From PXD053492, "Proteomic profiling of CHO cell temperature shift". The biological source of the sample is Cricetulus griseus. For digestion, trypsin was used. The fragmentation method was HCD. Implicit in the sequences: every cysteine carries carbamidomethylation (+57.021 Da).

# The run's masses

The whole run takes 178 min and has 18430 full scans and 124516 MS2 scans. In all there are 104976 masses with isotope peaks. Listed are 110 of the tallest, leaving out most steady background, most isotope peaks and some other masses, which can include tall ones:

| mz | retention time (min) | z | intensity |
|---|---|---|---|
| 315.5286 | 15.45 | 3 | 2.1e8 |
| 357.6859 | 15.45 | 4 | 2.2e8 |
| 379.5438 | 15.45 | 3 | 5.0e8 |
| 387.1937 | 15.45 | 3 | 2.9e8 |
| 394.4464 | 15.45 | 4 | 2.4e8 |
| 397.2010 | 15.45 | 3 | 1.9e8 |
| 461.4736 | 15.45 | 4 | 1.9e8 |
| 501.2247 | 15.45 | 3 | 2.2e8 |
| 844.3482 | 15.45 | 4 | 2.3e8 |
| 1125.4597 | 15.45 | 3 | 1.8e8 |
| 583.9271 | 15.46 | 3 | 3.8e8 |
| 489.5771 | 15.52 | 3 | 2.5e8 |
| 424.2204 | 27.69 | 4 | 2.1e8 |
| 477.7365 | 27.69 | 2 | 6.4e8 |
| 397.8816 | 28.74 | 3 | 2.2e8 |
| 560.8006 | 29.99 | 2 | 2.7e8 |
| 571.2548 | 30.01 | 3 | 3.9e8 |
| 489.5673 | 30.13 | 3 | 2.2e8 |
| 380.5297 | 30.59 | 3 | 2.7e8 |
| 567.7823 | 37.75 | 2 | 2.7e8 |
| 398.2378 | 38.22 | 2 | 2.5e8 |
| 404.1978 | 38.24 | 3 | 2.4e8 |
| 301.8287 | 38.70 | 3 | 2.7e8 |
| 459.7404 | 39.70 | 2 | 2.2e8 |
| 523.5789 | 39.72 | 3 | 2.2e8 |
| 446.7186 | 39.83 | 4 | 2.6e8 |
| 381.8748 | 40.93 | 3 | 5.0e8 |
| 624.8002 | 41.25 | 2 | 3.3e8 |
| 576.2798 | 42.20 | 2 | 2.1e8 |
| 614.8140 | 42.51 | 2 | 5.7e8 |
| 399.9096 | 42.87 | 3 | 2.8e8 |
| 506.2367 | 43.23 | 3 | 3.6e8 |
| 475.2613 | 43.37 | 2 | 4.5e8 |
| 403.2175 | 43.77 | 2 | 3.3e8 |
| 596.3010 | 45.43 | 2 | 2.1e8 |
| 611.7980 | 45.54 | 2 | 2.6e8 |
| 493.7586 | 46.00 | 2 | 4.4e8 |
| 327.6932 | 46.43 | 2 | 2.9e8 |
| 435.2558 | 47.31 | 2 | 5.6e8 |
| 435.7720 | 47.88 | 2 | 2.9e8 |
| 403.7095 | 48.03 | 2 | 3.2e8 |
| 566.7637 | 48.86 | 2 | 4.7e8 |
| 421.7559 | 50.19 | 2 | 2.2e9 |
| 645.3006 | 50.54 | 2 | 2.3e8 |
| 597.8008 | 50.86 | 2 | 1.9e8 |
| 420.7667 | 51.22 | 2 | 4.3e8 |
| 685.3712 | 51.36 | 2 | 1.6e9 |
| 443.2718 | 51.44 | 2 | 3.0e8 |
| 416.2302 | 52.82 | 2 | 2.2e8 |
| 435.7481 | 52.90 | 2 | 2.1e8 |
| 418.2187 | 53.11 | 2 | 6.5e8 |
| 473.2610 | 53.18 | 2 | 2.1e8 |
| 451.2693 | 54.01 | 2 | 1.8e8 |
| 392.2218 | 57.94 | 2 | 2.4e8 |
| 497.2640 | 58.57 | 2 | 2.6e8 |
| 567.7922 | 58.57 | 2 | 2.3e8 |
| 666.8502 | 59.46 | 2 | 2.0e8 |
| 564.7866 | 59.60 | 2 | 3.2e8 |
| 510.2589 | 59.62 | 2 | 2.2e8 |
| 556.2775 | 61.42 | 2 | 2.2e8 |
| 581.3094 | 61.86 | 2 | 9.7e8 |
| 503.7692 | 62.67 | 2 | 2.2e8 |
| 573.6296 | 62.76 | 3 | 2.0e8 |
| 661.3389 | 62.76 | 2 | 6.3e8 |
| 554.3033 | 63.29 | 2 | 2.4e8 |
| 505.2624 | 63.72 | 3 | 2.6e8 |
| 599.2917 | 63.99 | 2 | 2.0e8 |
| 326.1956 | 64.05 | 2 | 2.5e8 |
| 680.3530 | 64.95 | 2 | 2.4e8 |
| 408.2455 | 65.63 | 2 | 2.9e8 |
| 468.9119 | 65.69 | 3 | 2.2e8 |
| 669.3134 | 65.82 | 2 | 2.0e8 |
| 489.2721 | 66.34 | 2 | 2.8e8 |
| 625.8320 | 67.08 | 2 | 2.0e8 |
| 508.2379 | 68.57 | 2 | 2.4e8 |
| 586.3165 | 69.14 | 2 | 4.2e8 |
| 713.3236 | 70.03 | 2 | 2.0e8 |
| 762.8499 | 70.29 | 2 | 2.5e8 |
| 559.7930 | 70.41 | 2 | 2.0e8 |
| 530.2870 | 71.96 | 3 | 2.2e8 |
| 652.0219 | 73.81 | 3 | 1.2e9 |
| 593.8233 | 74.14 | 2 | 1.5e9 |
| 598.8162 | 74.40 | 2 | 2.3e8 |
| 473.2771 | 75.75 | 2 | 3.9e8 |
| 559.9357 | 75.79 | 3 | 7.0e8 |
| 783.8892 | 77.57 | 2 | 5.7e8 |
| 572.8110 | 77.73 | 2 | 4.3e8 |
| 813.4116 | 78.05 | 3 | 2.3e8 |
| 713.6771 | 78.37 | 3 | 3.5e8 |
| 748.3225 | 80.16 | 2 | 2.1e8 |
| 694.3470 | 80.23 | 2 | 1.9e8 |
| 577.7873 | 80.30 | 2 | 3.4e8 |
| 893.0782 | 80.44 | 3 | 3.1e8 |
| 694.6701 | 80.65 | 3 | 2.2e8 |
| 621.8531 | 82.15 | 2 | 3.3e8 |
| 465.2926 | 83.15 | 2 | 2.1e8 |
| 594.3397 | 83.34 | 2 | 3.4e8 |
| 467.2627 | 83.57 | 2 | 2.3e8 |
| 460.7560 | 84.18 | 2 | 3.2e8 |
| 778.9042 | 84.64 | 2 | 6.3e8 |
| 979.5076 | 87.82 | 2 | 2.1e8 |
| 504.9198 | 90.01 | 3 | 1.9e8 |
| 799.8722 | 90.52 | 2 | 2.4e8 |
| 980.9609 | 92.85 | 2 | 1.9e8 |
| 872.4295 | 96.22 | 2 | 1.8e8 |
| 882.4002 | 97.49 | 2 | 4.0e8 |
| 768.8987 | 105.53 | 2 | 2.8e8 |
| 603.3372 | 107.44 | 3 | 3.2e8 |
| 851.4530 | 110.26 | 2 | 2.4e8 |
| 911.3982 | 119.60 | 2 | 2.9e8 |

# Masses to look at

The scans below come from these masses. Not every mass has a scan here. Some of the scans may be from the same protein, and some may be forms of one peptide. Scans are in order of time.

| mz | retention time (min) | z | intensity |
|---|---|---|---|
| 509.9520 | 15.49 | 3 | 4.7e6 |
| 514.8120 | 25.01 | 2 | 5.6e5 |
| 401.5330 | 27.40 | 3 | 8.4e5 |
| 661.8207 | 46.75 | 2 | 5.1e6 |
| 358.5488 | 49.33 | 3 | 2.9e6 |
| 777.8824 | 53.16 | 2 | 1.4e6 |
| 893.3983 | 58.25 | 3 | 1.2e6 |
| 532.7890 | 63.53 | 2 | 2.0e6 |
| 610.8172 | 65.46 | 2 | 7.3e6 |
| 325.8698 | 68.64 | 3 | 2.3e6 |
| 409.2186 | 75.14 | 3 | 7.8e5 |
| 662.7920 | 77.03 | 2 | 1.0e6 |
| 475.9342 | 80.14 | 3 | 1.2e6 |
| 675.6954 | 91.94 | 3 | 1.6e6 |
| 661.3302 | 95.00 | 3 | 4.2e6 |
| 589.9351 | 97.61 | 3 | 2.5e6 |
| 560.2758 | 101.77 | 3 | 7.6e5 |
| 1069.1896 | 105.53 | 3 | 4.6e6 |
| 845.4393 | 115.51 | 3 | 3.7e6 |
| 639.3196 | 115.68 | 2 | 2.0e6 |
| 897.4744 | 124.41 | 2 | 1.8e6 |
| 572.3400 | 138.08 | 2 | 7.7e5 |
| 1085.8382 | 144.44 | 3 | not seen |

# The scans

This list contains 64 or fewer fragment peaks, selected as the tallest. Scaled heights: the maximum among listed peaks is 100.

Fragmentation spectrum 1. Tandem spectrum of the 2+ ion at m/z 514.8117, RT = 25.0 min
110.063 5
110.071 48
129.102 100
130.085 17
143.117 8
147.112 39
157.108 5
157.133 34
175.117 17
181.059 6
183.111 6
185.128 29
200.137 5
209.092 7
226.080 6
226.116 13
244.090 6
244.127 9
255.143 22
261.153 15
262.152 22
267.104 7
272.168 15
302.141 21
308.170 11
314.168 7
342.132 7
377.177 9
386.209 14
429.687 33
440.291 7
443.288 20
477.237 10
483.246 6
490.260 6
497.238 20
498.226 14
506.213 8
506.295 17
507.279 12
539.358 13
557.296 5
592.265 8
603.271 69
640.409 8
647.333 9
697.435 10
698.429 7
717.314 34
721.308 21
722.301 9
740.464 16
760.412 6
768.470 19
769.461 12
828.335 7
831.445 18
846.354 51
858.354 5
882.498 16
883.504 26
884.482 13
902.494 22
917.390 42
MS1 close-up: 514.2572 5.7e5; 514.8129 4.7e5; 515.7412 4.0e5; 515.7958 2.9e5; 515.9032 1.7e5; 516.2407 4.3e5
Annotated peaks: y1 147.112; y2 261.153; y5 490.260; b4 440.291; b5 539.358; b6 640.409; b7 697.435; b8 768.470; b9 882.498; y1-H2O 129.102; y1-NH3 130.085; y2-NH3 244.127; precursor-NH3^2+ 506.295
Assignment: RVALVTGANK
P(correct): 99%
Alternatives: none close
From: Carbonyl reductase (NADPH) (CHCR1, Q924V3)
Another precursor seems to contribute: IAENPEDSR (2+), giving y1 175.117; b2 185.128; b3 314.168; y3 377.177; y4 506.213; y5 603.271; y6 717.314; y7 846.354; y8 917.390

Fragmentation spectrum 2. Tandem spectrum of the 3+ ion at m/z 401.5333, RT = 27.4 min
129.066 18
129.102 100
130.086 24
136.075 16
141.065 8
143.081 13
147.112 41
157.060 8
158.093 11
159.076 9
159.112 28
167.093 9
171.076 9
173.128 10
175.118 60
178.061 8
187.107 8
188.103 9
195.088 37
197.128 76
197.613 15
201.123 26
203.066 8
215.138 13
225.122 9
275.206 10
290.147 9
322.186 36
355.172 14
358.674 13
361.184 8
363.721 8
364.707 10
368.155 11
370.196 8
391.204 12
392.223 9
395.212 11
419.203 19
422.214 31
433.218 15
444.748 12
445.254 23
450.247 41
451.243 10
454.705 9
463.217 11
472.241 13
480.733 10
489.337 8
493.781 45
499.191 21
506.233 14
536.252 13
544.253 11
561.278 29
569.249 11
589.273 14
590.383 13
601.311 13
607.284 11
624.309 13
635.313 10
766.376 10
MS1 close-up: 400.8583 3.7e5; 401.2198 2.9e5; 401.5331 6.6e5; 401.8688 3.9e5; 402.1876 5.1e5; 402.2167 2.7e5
Annotated peaks: y1 175.118; y2 322.186; y3 450.247; y6 766.376; y8^2+ 480.733; y1-NH3 158.093; y3-NH3 433.218; y4-NH3 561.278; b2-H2O 225.122; b4-H2O 419.203; b5-H2O 506.233; b6-H2O 607.284; a2 215.138
Assignment: ELGHSTQQFR
P(correct): 99%
Alternatives: none close
From: Breast cancer anti-estrogen resistance protein 1 (Bcar1, A0A9J7FPK5)

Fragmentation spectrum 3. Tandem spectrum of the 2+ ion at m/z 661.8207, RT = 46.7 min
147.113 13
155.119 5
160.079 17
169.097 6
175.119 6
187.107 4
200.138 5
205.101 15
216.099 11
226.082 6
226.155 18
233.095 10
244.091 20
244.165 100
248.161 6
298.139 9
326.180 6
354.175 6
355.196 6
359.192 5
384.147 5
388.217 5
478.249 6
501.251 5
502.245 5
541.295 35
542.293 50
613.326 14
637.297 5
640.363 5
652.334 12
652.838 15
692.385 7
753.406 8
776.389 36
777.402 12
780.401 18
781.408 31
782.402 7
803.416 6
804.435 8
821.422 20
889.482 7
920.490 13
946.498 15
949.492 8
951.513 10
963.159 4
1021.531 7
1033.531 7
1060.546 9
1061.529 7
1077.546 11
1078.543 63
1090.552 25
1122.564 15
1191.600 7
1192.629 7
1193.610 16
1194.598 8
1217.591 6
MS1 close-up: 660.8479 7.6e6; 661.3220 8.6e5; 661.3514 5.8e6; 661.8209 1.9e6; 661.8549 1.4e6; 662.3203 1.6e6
Annotated peaks: y1 147.113; y2 244.165; y5 542.293; y6 613.326; y7 776.389; y8 889.482; y9 946.498; y10 1033.531; y11 1090.552; y12 1191.600; b2 233.095; y2-H2O 226.155; a2 205.101
Assignment: MTGSGIYAPNSPK
P(correct): 99%
Alternatives: none close
From: Pantetheinase (Vnn1, G3I740)

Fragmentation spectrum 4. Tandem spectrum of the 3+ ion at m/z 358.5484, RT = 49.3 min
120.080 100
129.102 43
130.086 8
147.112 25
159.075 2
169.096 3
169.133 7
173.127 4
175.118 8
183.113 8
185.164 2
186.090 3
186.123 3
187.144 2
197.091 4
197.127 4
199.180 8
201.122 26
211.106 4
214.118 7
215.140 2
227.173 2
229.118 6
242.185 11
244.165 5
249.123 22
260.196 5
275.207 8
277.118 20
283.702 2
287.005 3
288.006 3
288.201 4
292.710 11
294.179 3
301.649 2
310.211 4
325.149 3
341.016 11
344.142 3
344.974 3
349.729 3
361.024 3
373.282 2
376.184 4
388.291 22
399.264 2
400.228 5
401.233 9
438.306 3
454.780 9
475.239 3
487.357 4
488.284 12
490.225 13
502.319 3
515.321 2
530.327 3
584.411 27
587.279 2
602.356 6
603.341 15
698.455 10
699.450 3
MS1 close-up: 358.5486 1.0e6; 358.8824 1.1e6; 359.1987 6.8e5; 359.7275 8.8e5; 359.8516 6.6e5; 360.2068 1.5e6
Annotated peaks: y1 147.112; y2 275.207; y3 388.291; y4 487.357; y5 584.411; y5^2+ 292.710; y6 698.455; y6^2+ 349.729; y7^2+ 399.264; b2 277.118; b3 376.184; b4 490.225; b5 587.279; y1-H2O 129.102; y1-NH3 130.086; y8-H2O^2+ 454.780; a2 249.123; int(PV-CO) 169.133; int(VN-CO) 186.123; int(PV) 197.127; int(EV-CO) 201.122; int(EV-H2O) 211.106; int(VN) 214.118; int(EV) 229.118; int(LK) 242.185; int(PVL) 310.211; int(PVLK) 438.306; imm F 120.080
Assignment: FEVNPVLKK
P(correct): 99%
Alternatives: none close
From: CTP synthase (Ctps1, A0A9J7F9Z8)

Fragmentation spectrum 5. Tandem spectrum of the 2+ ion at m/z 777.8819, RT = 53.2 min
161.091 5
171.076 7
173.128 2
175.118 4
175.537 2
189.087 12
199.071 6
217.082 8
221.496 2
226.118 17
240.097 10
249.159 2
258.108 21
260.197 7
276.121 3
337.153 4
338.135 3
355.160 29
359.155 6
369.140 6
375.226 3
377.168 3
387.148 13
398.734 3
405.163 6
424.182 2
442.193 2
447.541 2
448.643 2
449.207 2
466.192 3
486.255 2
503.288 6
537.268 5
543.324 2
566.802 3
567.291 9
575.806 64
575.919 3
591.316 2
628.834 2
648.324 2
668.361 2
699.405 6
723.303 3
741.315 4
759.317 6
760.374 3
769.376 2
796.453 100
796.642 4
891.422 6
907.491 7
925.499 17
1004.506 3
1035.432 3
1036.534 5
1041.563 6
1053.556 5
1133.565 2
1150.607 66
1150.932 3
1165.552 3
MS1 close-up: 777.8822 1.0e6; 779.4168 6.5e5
Annotated peaks: y2 260.197; y3 375.226; y4 503.288; y6 699.405; y7 796.453; y7^2+ 398.734; y8 925.499; y9 1053.556; y10 1150.607; y10^2+ 575.806; b2 189.087; b3 276.121; b4 405.163; b7 759.317; y4-NH3 486.255; y8-H2O 907.491; y9-NH3 1036.534; y10-NH3 1133.565; y10-H2O^2+ 566.802; y10-NH3^2+ 567.291; b2-H2O 171.076; b3-H2O 258.108; b4-H2O 387.148; b7-H2O 741.315; a2 161.091; a4 377.168; precursor-NH3^2+ 769.376; int(SE-H2O) 199.071; int(SE) 217.082; int(PQ) 226.118; int(EPQ-H2O) 337.153; int(EPQ) 355.160; int(SEPQ) 442.193; int(PPVQD) 537.268
Assignment: STSEPQEPPVQDLK
P(correct): 99%
Alternatives: none close
From: Breast cancer anti-estrogen resistance protein 1 (Bcar1, A0A9J7FPK5)

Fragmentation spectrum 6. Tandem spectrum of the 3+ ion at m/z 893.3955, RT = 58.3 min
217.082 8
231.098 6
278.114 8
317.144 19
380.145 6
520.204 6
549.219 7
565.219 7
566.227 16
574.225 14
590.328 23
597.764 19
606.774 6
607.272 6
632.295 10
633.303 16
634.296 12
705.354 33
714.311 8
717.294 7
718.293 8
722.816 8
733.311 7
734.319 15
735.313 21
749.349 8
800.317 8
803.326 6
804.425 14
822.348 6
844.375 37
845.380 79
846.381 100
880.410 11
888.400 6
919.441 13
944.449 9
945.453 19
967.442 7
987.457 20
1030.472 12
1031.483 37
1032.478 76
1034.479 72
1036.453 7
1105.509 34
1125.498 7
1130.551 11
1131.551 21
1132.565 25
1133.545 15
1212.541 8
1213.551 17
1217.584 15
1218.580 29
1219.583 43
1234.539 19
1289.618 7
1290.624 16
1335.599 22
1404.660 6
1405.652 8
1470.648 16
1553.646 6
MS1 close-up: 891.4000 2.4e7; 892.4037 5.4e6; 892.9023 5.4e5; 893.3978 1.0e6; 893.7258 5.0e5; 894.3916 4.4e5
Annotated peaks: y6 590.328; y7 705.354; y8 804.425; y9 919.441; y10 1034.479; y11 1105.509; y12 1234.539; y13 1335.599; y15 1553.646; b7 880.410; b8 967.442; b10 1125.498; b11 1212.541; b11^2+ 606.774; b13^2+ 722.816; b9-H2O 1036.453; b11-H2O^2+ 597.764; b13-NH3^2+ 714.311; b11^2+ isotope 607.272
Assignment: LQQHQNMSSASMTEADDVDGGSLTR
P(correct): 99%
Alternatives: none close
From: Exocyst complex component 1 (H671_1g3558, A0A061IHG8)

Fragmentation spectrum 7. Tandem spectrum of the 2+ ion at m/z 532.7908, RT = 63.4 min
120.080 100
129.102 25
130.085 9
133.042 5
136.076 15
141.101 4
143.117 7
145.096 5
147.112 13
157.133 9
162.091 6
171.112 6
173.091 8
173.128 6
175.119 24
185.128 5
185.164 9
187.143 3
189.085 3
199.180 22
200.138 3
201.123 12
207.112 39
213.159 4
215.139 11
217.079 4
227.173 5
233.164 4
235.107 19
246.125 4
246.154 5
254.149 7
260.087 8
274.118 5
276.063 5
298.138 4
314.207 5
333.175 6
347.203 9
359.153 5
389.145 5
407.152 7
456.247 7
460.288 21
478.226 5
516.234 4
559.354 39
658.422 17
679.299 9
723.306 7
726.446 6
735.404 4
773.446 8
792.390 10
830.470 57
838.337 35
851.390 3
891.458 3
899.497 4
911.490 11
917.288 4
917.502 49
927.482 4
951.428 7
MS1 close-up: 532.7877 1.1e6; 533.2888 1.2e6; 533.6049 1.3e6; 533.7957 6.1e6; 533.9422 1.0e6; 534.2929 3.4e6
Annotated peaks: y1 175.119; y2 246.154; y3 347.203; y4 460.288; y5 559.354; y6 658.422; y7 773.446; y8 830.470; y9 917.502; b2 235.107; b4 407.152; y9-H2O 899.497; b3-H2O 274.118; b4-H2O 389.145; a2 207.112; int(TA-CO) 145.096; int(TA) 173.091; int(VL-CO) 185.164; int(LT-CO) 187.143; int(VL) 213.159; int(LT) 215.139; int(SGD) 260.087; int(VLT) 314.207; int(SGDV) 359.153; imm F 120.080
Assignment: FSGDVVLTAR
P(correct): 99%
Alternatives: none close
From: Carbonyl reductase (NADPH) (CHCR1, Q924V3)

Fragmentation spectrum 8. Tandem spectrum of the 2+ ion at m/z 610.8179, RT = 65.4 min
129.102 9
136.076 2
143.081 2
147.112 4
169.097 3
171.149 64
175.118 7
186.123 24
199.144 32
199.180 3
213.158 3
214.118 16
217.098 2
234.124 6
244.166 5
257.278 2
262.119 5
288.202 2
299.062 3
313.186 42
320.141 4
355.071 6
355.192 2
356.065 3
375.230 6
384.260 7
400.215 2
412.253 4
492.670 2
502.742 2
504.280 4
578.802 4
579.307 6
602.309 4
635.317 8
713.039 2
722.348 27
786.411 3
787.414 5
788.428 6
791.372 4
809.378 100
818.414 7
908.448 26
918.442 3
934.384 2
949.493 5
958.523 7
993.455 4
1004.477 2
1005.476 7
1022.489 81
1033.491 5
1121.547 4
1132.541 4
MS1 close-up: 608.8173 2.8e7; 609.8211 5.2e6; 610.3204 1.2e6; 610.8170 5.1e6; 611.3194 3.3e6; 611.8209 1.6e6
Annotated peaks: y1 175.118; y2 288.202; y3 375.230; y4 504.280; y5 635.317; y6 722.348; y7 809.378; y8 908.448; y9 1022.489; b2 199.144; b3 313.186; b4 412.253; y7-H2O 791.372; y9-H2O 1004.477; y9-H2O^2+ 502.742; a2 171.149; a4 384.260; precursor-NH3^2+ 602.309; int(VN-CO) 186.123; int(VN) 214.118; int(VNVS) 400.215
Assignment: VVNVSSMESLR
P(correct): 99%
Alternatives: none close
From: Carbonyl reductase (NADPH) (CHCR1, Q924V3)

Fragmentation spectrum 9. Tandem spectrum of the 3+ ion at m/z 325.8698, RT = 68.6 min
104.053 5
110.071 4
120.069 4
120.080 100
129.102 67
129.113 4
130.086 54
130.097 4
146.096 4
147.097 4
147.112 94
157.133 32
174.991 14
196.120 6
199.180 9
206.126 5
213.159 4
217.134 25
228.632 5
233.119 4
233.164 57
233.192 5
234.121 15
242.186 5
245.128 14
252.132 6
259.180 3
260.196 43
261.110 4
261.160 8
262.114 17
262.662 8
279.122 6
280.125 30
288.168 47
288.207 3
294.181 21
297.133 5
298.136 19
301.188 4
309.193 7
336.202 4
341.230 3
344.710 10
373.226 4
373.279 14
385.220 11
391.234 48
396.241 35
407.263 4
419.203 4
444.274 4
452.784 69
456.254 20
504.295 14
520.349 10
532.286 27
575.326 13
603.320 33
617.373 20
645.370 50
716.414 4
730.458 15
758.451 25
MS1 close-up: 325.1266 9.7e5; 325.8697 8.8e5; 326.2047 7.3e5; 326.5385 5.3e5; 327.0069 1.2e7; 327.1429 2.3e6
Annotated peaks: y1 147.112; y2 260.196; y3 373.279; y4 520.349; y6^2+ 396.241; y7^2+ 452.784; b3 341.230; b4 456.254; b4^2+ 228.632; b5 603.320; b6 716.414; y1-H2O 129.102; y1-NH3 130.086; y2-H2O 242.186; y5-H2O 617.373; y7-NH3^2+ 444.274; a2 157.133; a5 575.326; int(FL-CO) 233.164; int(FL) 261.160; int(LRD) 385.220; int(RDF) 419.203; int(LRDF) 532.286; imm F 120.080; imm R 129.113
Assignment: ALRDFLLK
P(correct): 99%
Alternatives: none close
From: Carbonyl reductase (NADPH) (CHCR1, Q924V3)

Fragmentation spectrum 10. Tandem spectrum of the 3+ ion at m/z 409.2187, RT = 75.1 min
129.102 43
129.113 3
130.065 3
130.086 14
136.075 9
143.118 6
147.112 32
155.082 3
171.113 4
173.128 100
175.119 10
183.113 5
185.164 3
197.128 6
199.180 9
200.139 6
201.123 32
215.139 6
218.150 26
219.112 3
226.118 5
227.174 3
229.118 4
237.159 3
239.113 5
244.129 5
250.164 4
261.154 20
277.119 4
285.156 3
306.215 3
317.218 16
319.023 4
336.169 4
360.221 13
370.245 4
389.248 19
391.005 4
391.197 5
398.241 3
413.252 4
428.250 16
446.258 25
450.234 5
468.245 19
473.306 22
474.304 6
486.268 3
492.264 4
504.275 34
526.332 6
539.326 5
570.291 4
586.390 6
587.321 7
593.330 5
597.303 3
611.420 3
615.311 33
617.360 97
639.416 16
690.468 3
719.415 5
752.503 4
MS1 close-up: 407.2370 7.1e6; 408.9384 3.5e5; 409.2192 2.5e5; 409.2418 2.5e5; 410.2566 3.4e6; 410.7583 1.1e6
Annotated peaks: y1 147.112; y2 218.150; y3 317.218; y4 446.258; y5 593.330; y8^2+ 492.264; y1-H2O 129.102; y1-NH3 130.086; y2-H2O 200.139; y2-NH3 201.123; y4-H2O 428.250; b4-H2O 468.245; b5-H2O 615.311; a2 215.139; int(KDF) 391.197
Assignment: EIKDFFEVAK
P(correct): 99%
Alternatives: none close
From: Exocyst complex component 1 (H671_1g3558, A0A061IHG8)

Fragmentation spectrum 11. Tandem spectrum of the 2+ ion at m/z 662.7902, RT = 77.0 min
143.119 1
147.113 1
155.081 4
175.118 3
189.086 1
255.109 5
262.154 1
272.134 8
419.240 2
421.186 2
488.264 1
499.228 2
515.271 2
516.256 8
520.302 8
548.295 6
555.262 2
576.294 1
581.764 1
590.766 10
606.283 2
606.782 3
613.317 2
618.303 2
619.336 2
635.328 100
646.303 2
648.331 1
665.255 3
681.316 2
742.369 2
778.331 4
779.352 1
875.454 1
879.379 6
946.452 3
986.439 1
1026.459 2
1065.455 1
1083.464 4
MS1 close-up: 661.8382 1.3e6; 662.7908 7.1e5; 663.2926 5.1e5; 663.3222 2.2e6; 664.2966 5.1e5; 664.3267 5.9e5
Annotated peaks: y1 175.118; y3 421.186; y5 665.255; y6 778.331; y7 879.379; y8 1026.459; y9 1083.464; y10^2+ 590.766; y2-H2O 272.134; y9-H2O 1065.455; y10-H2O^2+ 581.764
Assignment: GSPGFTLEDMDR
P(correct): 99%
Alternatives: none close
From: Breast cancer anti-estrogen resistance protein 1 (Bcar1, A0A9J7FPK5)

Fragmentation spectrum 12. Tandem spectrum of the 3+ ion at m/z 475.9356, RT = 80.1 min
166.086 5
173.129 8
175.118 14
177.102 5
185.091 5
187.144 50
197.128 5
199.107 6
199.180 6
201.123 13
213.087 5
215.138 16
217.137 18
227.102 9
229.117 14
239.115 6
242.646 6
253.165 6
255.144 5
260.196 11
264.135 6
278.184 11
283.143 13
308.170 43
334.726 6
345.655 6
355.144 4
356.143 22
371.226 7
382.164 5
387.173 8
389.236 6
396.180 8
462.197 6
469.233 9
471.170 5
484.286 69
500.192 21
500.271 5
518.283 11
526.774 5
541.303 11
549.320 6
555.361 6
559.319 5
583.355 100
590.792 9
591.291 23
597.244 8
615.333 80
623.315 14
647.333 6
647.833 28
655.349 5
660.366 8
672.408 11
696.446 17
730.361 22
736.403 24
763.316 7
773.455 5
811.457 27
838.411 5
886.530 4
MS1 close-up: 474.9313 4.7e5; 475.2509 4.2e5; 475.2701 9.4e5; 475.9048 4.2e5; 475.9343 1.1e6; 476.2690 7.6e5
Annotated peaks: y2 260.196; y3 389.236; y4 518.283; y5 615.333; y5^2+ 308.170; y6 730.361; b4 484.286; b4^2+ 242.646; b5 583.355; b7 811.457; y3-H2O 371.226; y4-H2O 500.271; b2-NH3 253.165; a5 555.361; int(DP-CO) 185.091; int(PE-CO) 199.107; int(LD-CO) 201.123; int(DP) 213.087; int(PE) 227.102; int(LD) 229.117; int(PEE) 356.143; int(DPEE) 471.170
Assignment: LRVDVLDPEELK
P(correct): 99%
Alternatives: none close
From: Putative UPF0368 protein Cxorf26 like protein (H671_xg20247, A0A061HUS1)

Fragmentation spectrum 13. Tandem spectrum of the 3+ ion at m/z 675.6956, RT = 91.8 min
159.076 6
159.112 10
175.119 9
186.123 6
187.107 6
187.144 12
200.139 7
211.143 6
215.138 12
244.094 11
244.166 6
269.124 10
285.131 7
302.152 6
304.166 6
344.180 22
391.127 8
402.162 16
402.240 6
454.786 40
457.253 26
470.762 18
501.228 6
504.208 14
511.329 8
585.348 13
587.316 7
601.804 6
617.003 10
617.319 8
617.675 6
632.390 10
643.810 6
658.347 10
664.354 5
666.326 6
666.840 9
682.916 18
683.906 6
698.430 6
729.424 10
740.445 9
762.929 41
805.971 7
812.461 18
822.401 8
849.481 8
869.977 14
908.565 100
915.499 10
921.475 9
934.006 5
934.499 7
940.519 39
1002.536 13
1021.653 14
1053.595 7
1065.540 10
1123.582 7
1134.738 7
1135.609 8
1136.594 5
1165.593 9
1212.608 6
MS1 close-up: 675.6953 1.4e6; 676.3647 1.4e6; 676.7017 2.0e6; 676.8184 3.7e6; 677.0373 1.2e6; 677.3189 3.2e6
Annotated peaks: y1 175.119; y4 457.253; y5 585.348; y6 698.430; y8 908.565; y8^2+ 454.786; y9 1021.653; y9^2+ 511.329; y10 1134.738; y11^2+ 632.390; y12^2+ 682.916; y13^2+ 762.929; y14^2+ 812.461; y15^2+ 869.977; y16^2+ 934.006; b2 159.076; b4 402.162; b5 501.228; b3-H2O 269.124; int(LP) 211.143; int(QD) 244.094; int(TEL) 344.180; int(CTE) 391.127; int(CTEL) 504.208; y16^2+ isotope 934.499
Assignment: GTQDVCTELLPLIKPQGR
P(correct): 99%
Alternatives: none close
From: Carbonyl reductase (NADPH) (CHCR1, Q924V3)

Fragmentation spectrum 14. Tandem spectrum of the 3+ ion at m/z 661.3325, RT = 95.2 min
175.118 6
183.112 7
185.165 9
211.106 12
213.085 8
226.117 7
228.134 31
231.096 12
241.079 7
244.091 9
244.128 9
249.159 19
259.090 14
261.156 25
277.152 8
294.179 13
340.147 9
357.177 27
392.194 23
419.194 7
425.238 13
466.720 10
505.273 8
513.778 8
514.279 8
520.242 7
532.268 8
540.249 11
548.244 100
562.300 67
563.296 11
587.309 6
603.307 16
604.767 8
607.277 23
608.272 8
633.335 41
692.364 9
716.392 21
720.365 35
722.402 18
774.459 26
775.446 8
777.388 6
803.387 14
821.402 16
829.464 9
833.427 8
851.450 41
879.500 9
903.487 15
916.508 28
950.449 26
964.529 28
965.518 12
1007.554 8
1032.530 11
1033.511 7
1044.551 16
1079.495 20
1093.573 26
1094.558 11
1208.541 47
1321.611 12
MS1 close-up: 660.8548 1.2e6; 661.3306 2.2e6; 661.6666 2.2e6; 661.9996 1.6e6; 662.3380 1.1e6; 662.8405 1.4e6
Annotated peaks: y2 261.156; y3 392.194; y4 505.273; y5 562.300; y7 774.459; y8 903.487; y9 1032.530; b5 607.277; b6 720.365; b7 821.402; b8 950.449; b9 1079.495; b9^2+ 540.249; b10 1208.541; b10^2+ 604.767; b11 1321.611; y2-NH3 244.128; b7-H2O 803.387; b8-H2O^2+ 466.720; a6 692.364
Assignment: FRSDTITEEELVGLMNK
P(correct): 99%
Alternatives: none close
From: Carbonyl reductase (NADPH) (CHCR1, Q924V3)
Another precursor seems to contribute: YLQSLLAEVER (2+), giving y1 175.118; b2 277.152; y4 532.268; y5 603.307; y6 716.392; y8 916.508

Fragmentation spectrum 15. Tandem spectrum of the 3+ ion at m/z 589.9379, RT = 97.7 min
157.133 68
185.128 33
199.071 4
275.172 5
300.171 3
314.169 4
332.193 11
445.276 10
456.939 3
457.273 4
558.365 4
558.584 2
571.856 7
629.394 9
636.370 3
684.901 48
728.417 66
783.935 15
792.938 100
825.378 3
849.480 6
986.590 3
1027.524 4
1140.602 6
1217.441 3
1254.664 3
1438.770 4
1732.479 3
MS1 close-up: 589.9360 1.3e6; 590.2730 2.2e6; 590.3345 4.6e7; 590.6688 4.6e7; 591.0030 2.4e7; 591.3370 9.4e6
Annotated peaks: none
Assignment: no reliable match

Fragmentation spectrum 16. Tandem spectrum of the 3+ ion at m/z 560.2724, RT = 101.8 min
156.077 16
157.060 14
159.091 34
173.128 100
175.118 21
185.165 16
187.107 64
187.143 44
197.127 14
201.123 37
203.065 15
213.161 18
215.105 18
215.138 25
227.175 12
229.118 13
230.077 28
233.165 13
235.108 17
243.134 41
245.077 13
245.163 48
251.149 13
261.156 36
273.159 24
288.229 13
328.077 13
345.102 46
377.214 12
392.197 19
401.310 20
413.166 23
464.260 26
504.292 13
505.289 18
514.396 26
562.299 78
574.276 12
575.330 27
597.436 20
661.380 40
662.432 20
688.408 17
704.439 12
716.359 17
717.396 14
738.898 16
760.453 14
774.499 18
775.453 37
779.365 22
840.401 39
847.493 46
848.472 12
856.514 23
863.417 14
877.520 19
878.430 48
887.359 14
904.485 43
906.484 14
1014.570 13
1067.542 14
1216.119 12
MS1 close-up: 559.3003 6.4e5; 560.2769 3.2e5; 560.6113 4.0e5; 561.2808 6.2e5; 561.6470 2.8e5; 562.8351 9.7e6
Against scan 14, the neutral mass is about 303.18 Da lighter. Recurring here: that scan's y2, y3 and y5.
Annotated peaks: y2 261.156; y3 392.197; y4 505.289; y5 562.299; y6 661.380; y13^2+ 738.898; b2 203.065; b8-H2O 887.359
Assignment: SDTITEEELVGLMNK
P(correct): 90%
Alternatives: none close
From: Carbonyl reductase (NADPH) (CHCR1, Q924V3)

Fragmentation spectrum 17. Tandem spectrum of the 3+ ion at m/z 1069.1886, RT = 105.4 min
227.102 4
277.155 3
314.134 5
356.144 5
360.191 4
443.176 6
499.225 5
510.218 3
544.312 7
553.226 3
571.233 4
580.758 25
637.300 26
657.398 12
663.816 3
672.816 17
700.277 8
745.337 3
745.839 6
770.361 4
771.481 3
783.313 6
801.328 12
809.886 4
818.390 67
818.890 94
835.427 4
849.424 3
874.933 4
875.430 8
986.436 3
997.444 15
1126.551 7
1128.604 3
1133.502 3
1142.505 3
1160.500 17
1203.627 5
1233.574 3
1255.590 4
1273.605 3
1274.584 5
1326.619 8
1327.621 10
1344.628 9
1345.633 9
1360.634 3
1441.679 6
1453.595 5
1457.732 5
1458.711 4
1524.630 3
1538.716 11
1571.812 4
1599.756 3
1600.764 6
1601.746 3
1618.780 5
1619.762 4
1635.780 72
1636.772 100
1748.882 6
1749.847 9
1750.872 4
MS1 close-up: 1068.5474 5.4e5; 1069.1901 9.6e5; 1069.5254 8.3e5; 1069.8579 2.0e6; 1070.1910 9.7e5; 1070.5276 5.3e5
Annotated peaks: y7 835.427; y10 1126.551; y11 1255.590; y12 1326.619; y12^2+ 663.816; y13 1441.679; y14 1538.716; y15 1635.780; y15^2+ 818.390; y16 1748.882; y16^2+ 874.933; b3 314.134; b4 443.176; b6 571.233; b7 700.277; b8 801.328; b10 997.444; b11 1160.500; b12 1273.605; b13 1344.628; b14 1457.732; y15-NH3 1618.780; y15-NH3^2+ 809.886; b6-H2O 553.226; b8-H2O 783.313; b11-H2O 1142.505; int(PE) 227.102; int(YL) 277.155; int(PEE) 356.144; int(PVY) 360.191; int(PPDAE) 510.218; int(PVYLA) 544.312; int(PVYLAL) 657.398; y15^2+ isotope 818.890; y16^2+ isotope 875.430; y12 isotope 1327.621; b13 isotope 1345.633; y15 isotope 1636.772
Assignment: SPEEGAETPVYLALLPPDAEGPHGQFVQEK
P(correct): 65%
Alternatives: PSEEGAETPVYLALLPPDAEGPHGQFVQEK 35%
The peaks leave doubt about the order of one residue pair.
From: a variant or close relative of Carbonyl reductase (NADPH) (CHCR1, Q924V3), if the peptide is right

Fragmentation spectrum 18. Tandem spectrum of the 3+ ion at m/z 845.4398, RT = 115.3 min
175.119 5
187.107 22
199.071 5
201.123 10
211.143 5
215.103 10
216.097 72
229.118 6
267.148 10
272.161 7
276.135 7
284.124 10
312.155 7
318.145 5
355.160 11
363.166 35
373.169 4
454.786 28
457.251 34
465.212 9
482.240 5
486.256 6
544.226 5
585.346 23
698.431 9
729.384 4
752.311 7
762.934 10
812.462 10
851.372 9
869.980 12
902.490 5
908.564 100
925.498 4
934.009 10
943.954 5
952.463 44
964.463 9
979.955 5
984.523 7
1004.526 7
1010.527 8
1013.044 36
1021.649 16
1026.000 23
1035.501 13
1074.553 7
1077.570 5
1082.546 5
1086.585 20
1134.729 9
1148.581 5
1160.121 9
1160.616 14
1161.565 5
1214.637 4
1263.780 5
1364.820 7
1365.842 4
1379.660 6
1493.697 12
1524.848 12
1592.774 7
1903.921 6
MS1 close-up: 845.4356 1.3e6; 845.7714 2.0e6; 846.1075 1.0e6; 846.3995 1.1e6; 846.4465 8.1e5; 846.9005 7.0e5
Relative to scan 13, the neutral mass is about 509.23 Da heavier. Recurring here: scan 13's y8, y8^2+, y9, y10, y13^2+, y14^2+, y15^2+ and y16^2+.
Annotated peaks: y1 175.119; y4 457.251; y5 585.346; y6 698.431; y8 908.564; y8^2+ 454.786; y9 1021.649; y10 1134.729; y11 1263.780; y12 1364.820; y13 1524.848; y13^2+ 762.934; y14^2+ 812.462; y15^2+ 869.980; y16^2+ 934.009; y17^2+ 984.523; y18^2+ 1013.044; y19^2+ 1086.585; y20^2+ 1160.121; b2 216.097; b3 363.166; y16-NH3^2+ 925.498; y18-NH3^2+ 1004.526; y19-H2O^2+ 1077.570; b2-NH3 199.071; int(LP) 211.143; y20^2+ isotope 1160.616
Assignment: TNFFGTQDVCTELLPLIKPQGR
P(correct): 99%
Alternatives: none close
From: Carbonyl reductase (NADPH) (CHCR1, Q924V3)
Another precursor seems to contribute: DVSALFPDVVNCMQTDNLELKK (3+), giving b2 215.103; b4 373.169; b5 486.256; y11 1379.660; y12 1493.697; y13 1592.774; y16 1903.921

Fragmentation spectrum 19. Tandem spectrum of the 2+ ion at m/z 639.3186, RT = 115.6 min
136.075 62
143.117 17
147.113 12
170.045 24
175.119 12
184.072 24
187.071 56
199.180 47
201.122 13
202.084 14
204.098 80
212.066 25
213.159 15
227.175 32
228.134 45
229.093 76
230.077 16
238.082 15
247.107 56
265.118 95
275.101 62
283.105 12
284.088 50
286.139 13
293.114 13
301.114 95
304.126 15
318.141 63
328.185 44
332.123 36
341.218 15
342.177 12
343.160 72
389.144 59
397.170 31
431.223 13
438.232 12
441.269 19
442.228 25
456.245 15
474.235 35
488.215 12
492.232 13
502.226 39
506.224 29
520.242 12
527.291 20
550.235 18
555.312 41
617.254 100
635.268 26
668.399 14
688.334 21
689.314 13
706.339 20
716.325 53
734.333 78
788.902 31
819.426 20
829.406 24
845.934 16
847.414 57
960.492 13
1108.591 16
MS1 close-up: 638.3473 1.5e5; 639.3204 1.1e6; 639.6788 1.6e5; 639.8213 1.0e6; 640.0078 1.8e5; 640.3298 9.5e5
Annotated peaks: y2 204.098; y3 318.141; y4 431.223; b2 293.114; b5 520.242; b6 635.268; b7 734.333; b8 847.414; b9 960.492; y2-NH3 187.071; y3-NH3 301.114; y5-NH3 527.291; b2-H2O 275.101; b3-H2O 332.123; b4-H2O 389.144; b5-H2O 502.226; b6-H2O 617.254; b7-H2O 716.325; b8-H2O 829.406; a2 265.118; a7 706.339; a8 819.426; int(LI-CO) 199.180; int(VL) 213.159; int(LI) 227.175; int(IN) 228.134; int(NN) 229.093; int(GLD) 286.139; int(LDV) 328.185; int(LIN) 341.218; int(INN) 342.177; int(GGLD) 343.160; int(LDVL) 441.269; imm Y 136.075
Assignment: EYGGLDVLINNA
P(correct): 99%
Alternatives: none close
From: Carbonyl reductase (NADPH) (CHCR1, Q924V3)

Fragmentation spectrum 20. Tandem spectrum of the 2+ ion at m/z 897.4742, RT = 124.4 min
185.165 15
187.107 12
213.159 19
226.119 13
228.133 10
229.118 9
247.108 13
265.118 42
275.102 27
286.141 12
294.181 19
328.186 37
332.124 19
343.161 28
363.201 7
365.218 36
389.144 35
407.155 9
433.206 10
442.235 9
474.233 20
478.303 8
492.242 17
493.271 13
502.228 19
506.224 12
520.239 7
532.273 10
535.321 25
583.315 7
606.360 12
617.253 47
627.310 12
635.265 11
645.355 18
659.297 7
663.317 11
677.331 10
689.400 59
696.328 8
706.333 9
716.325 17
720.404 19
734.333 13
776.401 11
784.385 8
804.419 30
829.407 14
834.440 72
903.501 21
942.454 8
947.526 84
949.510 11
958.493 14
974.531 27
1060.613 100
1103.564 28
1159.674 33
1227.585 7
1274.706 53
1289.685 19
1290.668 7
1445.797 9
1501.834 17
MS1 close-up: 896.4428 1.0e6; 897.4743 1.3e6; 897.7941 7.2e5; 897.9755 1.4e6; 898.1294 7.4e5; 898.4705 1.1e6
Compared with scan 19, this peptide measures about 516.31 Da heavier. Shared peaks include that scan's b5, b6 and b7. Shifted by that mass: that scan's y2 to 720.404 (y7 here), y3 to 834.440 (y8 here), y4 to 947.526 (y9 here).
Annotated peaks: y2 294.181; y3 365.218; y4 478.303; y5 535.321; y6 606.360; y7 720.404; y8 834.440; y9 947.526; y10 1060.613; y11 1159.674; y12 1274.706; y15 1501.834; b4 407.155; b5 520.239; b6 635.265; b7 734.333; b2-H2O 275.102; b3-H2O 332.124; b4-H2O 389.144; b5-H2O 502.228; b6-H2O 617.253; b7-H2O 716.325; b8-H2O 829.407; a2 265.118; a5 492.242; int(IN) 228.133; int(LD) 229.118; int(GLD) 286.141; int(GGLD) 343.161
Assignment: EYGGLDVLINNAGIAFK
P(correct): 99%
Alternatives: none close
From: Carbonyl reductase (NADPH) (CHCR1, Q924V3)
Another precursor seems to contribute: VIDVFAMPQSGTGVSVEAVDPVFQAK (3+), giving b2 213.159; b3 328.186; b6 645.355; y6 689.400; b7 776.401; y7 804.419; y9 974.531; y10 1103.564

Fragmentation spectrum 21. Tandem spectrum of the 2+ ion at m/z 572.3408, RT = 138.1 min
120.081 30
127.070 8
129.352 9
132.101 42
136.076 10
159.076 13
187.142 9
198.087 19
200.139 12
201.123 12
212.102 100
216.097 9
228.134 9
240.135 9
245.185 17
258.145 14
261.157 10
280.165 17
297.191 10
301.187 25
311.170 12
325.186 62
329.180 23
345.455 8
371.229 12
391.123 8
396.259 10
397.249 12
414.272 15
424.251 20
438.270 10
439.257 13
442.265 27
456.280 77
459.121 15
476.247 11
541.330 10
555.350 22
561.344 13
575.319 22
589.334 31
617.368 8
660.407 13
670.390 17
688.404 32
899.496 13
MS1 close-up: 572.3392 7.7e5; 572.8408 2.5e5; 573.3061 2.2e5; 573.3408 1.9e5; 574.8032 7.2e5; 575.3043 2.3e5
Annotated peaks: y1 132.101; y2 245.185; y4 456.280; y5 555.350; b2 159.076; b3 216.097; b4 329.180; b5 442.265; b6 589.334; b7 688.404; b9 899.496; y4-H2O 438.270; y4-NH3 439.257; b3-H2O 198.087; b4-H2O 311.170; b5-H2O 424.251; b7-H2O 670.390; a4 301.187; a5 414.272; a7 660.407; int(NI-CO) 200.139; int(PN) 212.102; int(NI) 228.134; int(SGL-H2O) 240.135; int(SGL) 258.145; int(LF) 261.157; int(PNI) 325.186; int(SGLL) 371.229; imm F 120.081
Assignment: ASGLLFVPNIL
P(correct): 99%
Alternatives: none close
From: Endonuclease (Endog, A0A8C2N0M0)

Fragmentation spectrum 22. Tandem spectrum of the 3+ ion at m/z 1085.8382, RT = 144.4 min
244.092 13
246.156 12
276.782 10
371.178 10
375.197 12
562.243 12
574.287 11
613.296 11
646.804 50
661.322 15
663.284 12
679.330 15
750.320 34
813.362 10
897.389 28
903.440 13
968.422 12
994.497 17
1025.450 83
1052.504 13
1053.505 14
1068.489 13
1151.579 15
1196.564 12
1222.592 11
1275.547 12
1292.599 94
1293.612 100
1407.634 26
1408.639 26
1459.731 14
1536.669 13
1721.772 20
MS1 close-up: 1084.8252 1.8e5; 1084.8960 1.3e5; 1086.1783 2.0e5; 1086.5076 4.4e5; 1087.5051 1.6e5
Annotated peaks: y2 246.156; y3 375.197; y5 663.284; y6 750.320; y7 897.389; y8 968.422; y9 1025.450; y12 1292.599; y12^2+ 646.804; y13 1407.634; b6 679.330; b9 1052.504; b10 1151.579; b11 1222.592; b5-H2O 562.243; b6-H2O 661.322; b8-H2O 903.440; int(QD) 244.092; b9 isotope 1053.505; y12 isotope 1293.612; y13 isotope 1408.639
Assignment: SELSYVLEMVAELAGQQDPGLGAFSCQEAR
P(correct): 90%
Alternatives: none close
From: E3 ubiquitin-protein ligase RNF31 (Rnf31, G3HDE2)

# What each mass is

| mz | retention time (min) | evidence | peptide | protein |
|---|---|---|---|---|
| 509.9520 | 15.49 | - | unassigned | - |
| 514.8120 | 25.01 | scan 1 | RVALVTGANK | CHCR1 |
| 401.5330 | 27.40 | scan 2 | ELGHSTQQFR | Bcar1 |
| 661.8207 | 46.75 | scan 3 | MTGSGIYAPNSPK | Vnn1 |
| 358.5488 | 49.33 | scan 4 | FEVNPVLKK | Ctps1 |
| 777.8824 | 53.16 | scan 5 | STSEPQEPPVQDLK | Bcar1 |
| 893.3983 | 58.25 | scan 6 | LQQHQNMSSASMTEADDVDGGSLTR | Exocyst complex component 1 (A0A061IHG8) |
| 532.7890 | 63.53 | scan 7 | FSGDVVLTAR | CHCR1 |
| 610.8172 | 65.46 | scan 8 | VVNVSSMESLR | CHCR1 |
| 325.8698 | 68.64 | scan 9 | ALRDFLLK | CHCR1 |
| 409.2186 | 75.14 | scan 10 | EIKDFFEVAK | Exocyst complex component 1 (A0A061IHG8) |
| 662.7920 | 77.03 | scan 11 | GSPGFTLEDMDR | Bcar1 |
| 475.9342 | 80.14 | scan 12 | LRVDVLDPEELK | Putative UPF0368 protein Cxorf26 like protein (A0A061HUS1) |
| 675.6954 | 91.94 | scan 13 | GTQDVCTELLPLIKPQGR | CHCR1 |
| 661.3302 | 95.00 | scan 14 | FRSDTITEEELVGLMNK | CHCR1 |
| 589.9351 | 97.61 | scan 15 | unassigned | - |
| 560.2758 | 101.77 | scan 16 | SDTITEEELVGLMNK | CHCR1 |
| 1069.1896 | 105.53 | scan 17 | SPEEGAETPVYLALLPPDAEGPHGQFVQEK (uncertain) | a variant or close relative of CHCR1, if the peptide is right |
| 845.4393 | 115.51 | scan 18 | TNFFGTQDVCTELLPLIKPQGR | CHCR1 |
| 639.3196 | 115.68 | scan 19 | EYGGLDVLINNA | CHCR1 |
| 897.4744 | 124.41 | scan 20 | EYGGLDVLINNAGIAFK | CHCR1 |
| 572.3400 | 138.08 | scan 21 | ASGLLFVPNIL | Endog |
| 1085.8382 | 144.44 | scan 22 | SELSYVLEMVAELAGQQDPGLGAFSCQEAR | Rnf31 |

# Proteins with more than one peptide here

- Scans 1, 7, 8, 9, 13, 14, 16, 18, 19 and 20: 10 peptides of Carbonyl reductase (NADPH) (CHCR1, Q924V3). These scans cover residues 6-15, 29-38, 72-96, 113-145 and 158-174 of its 277 residues. Scan 17 may belong here too.
- Scans 2, 5 and 11: 3 peptides of Breast cancer anti-estrogen resistance protein 1 (Bcar1, A0A9J7FPK5). These scans cover residues 542-555, 617-628 and 902-911 of its 920 residues.
- Scans 6 and 10: 2 peptides of Exocyst complex component 1 (H671_1g3558, A0A061IHG8). These scans cover residues 428-437 and 547-571 of its 903 residues.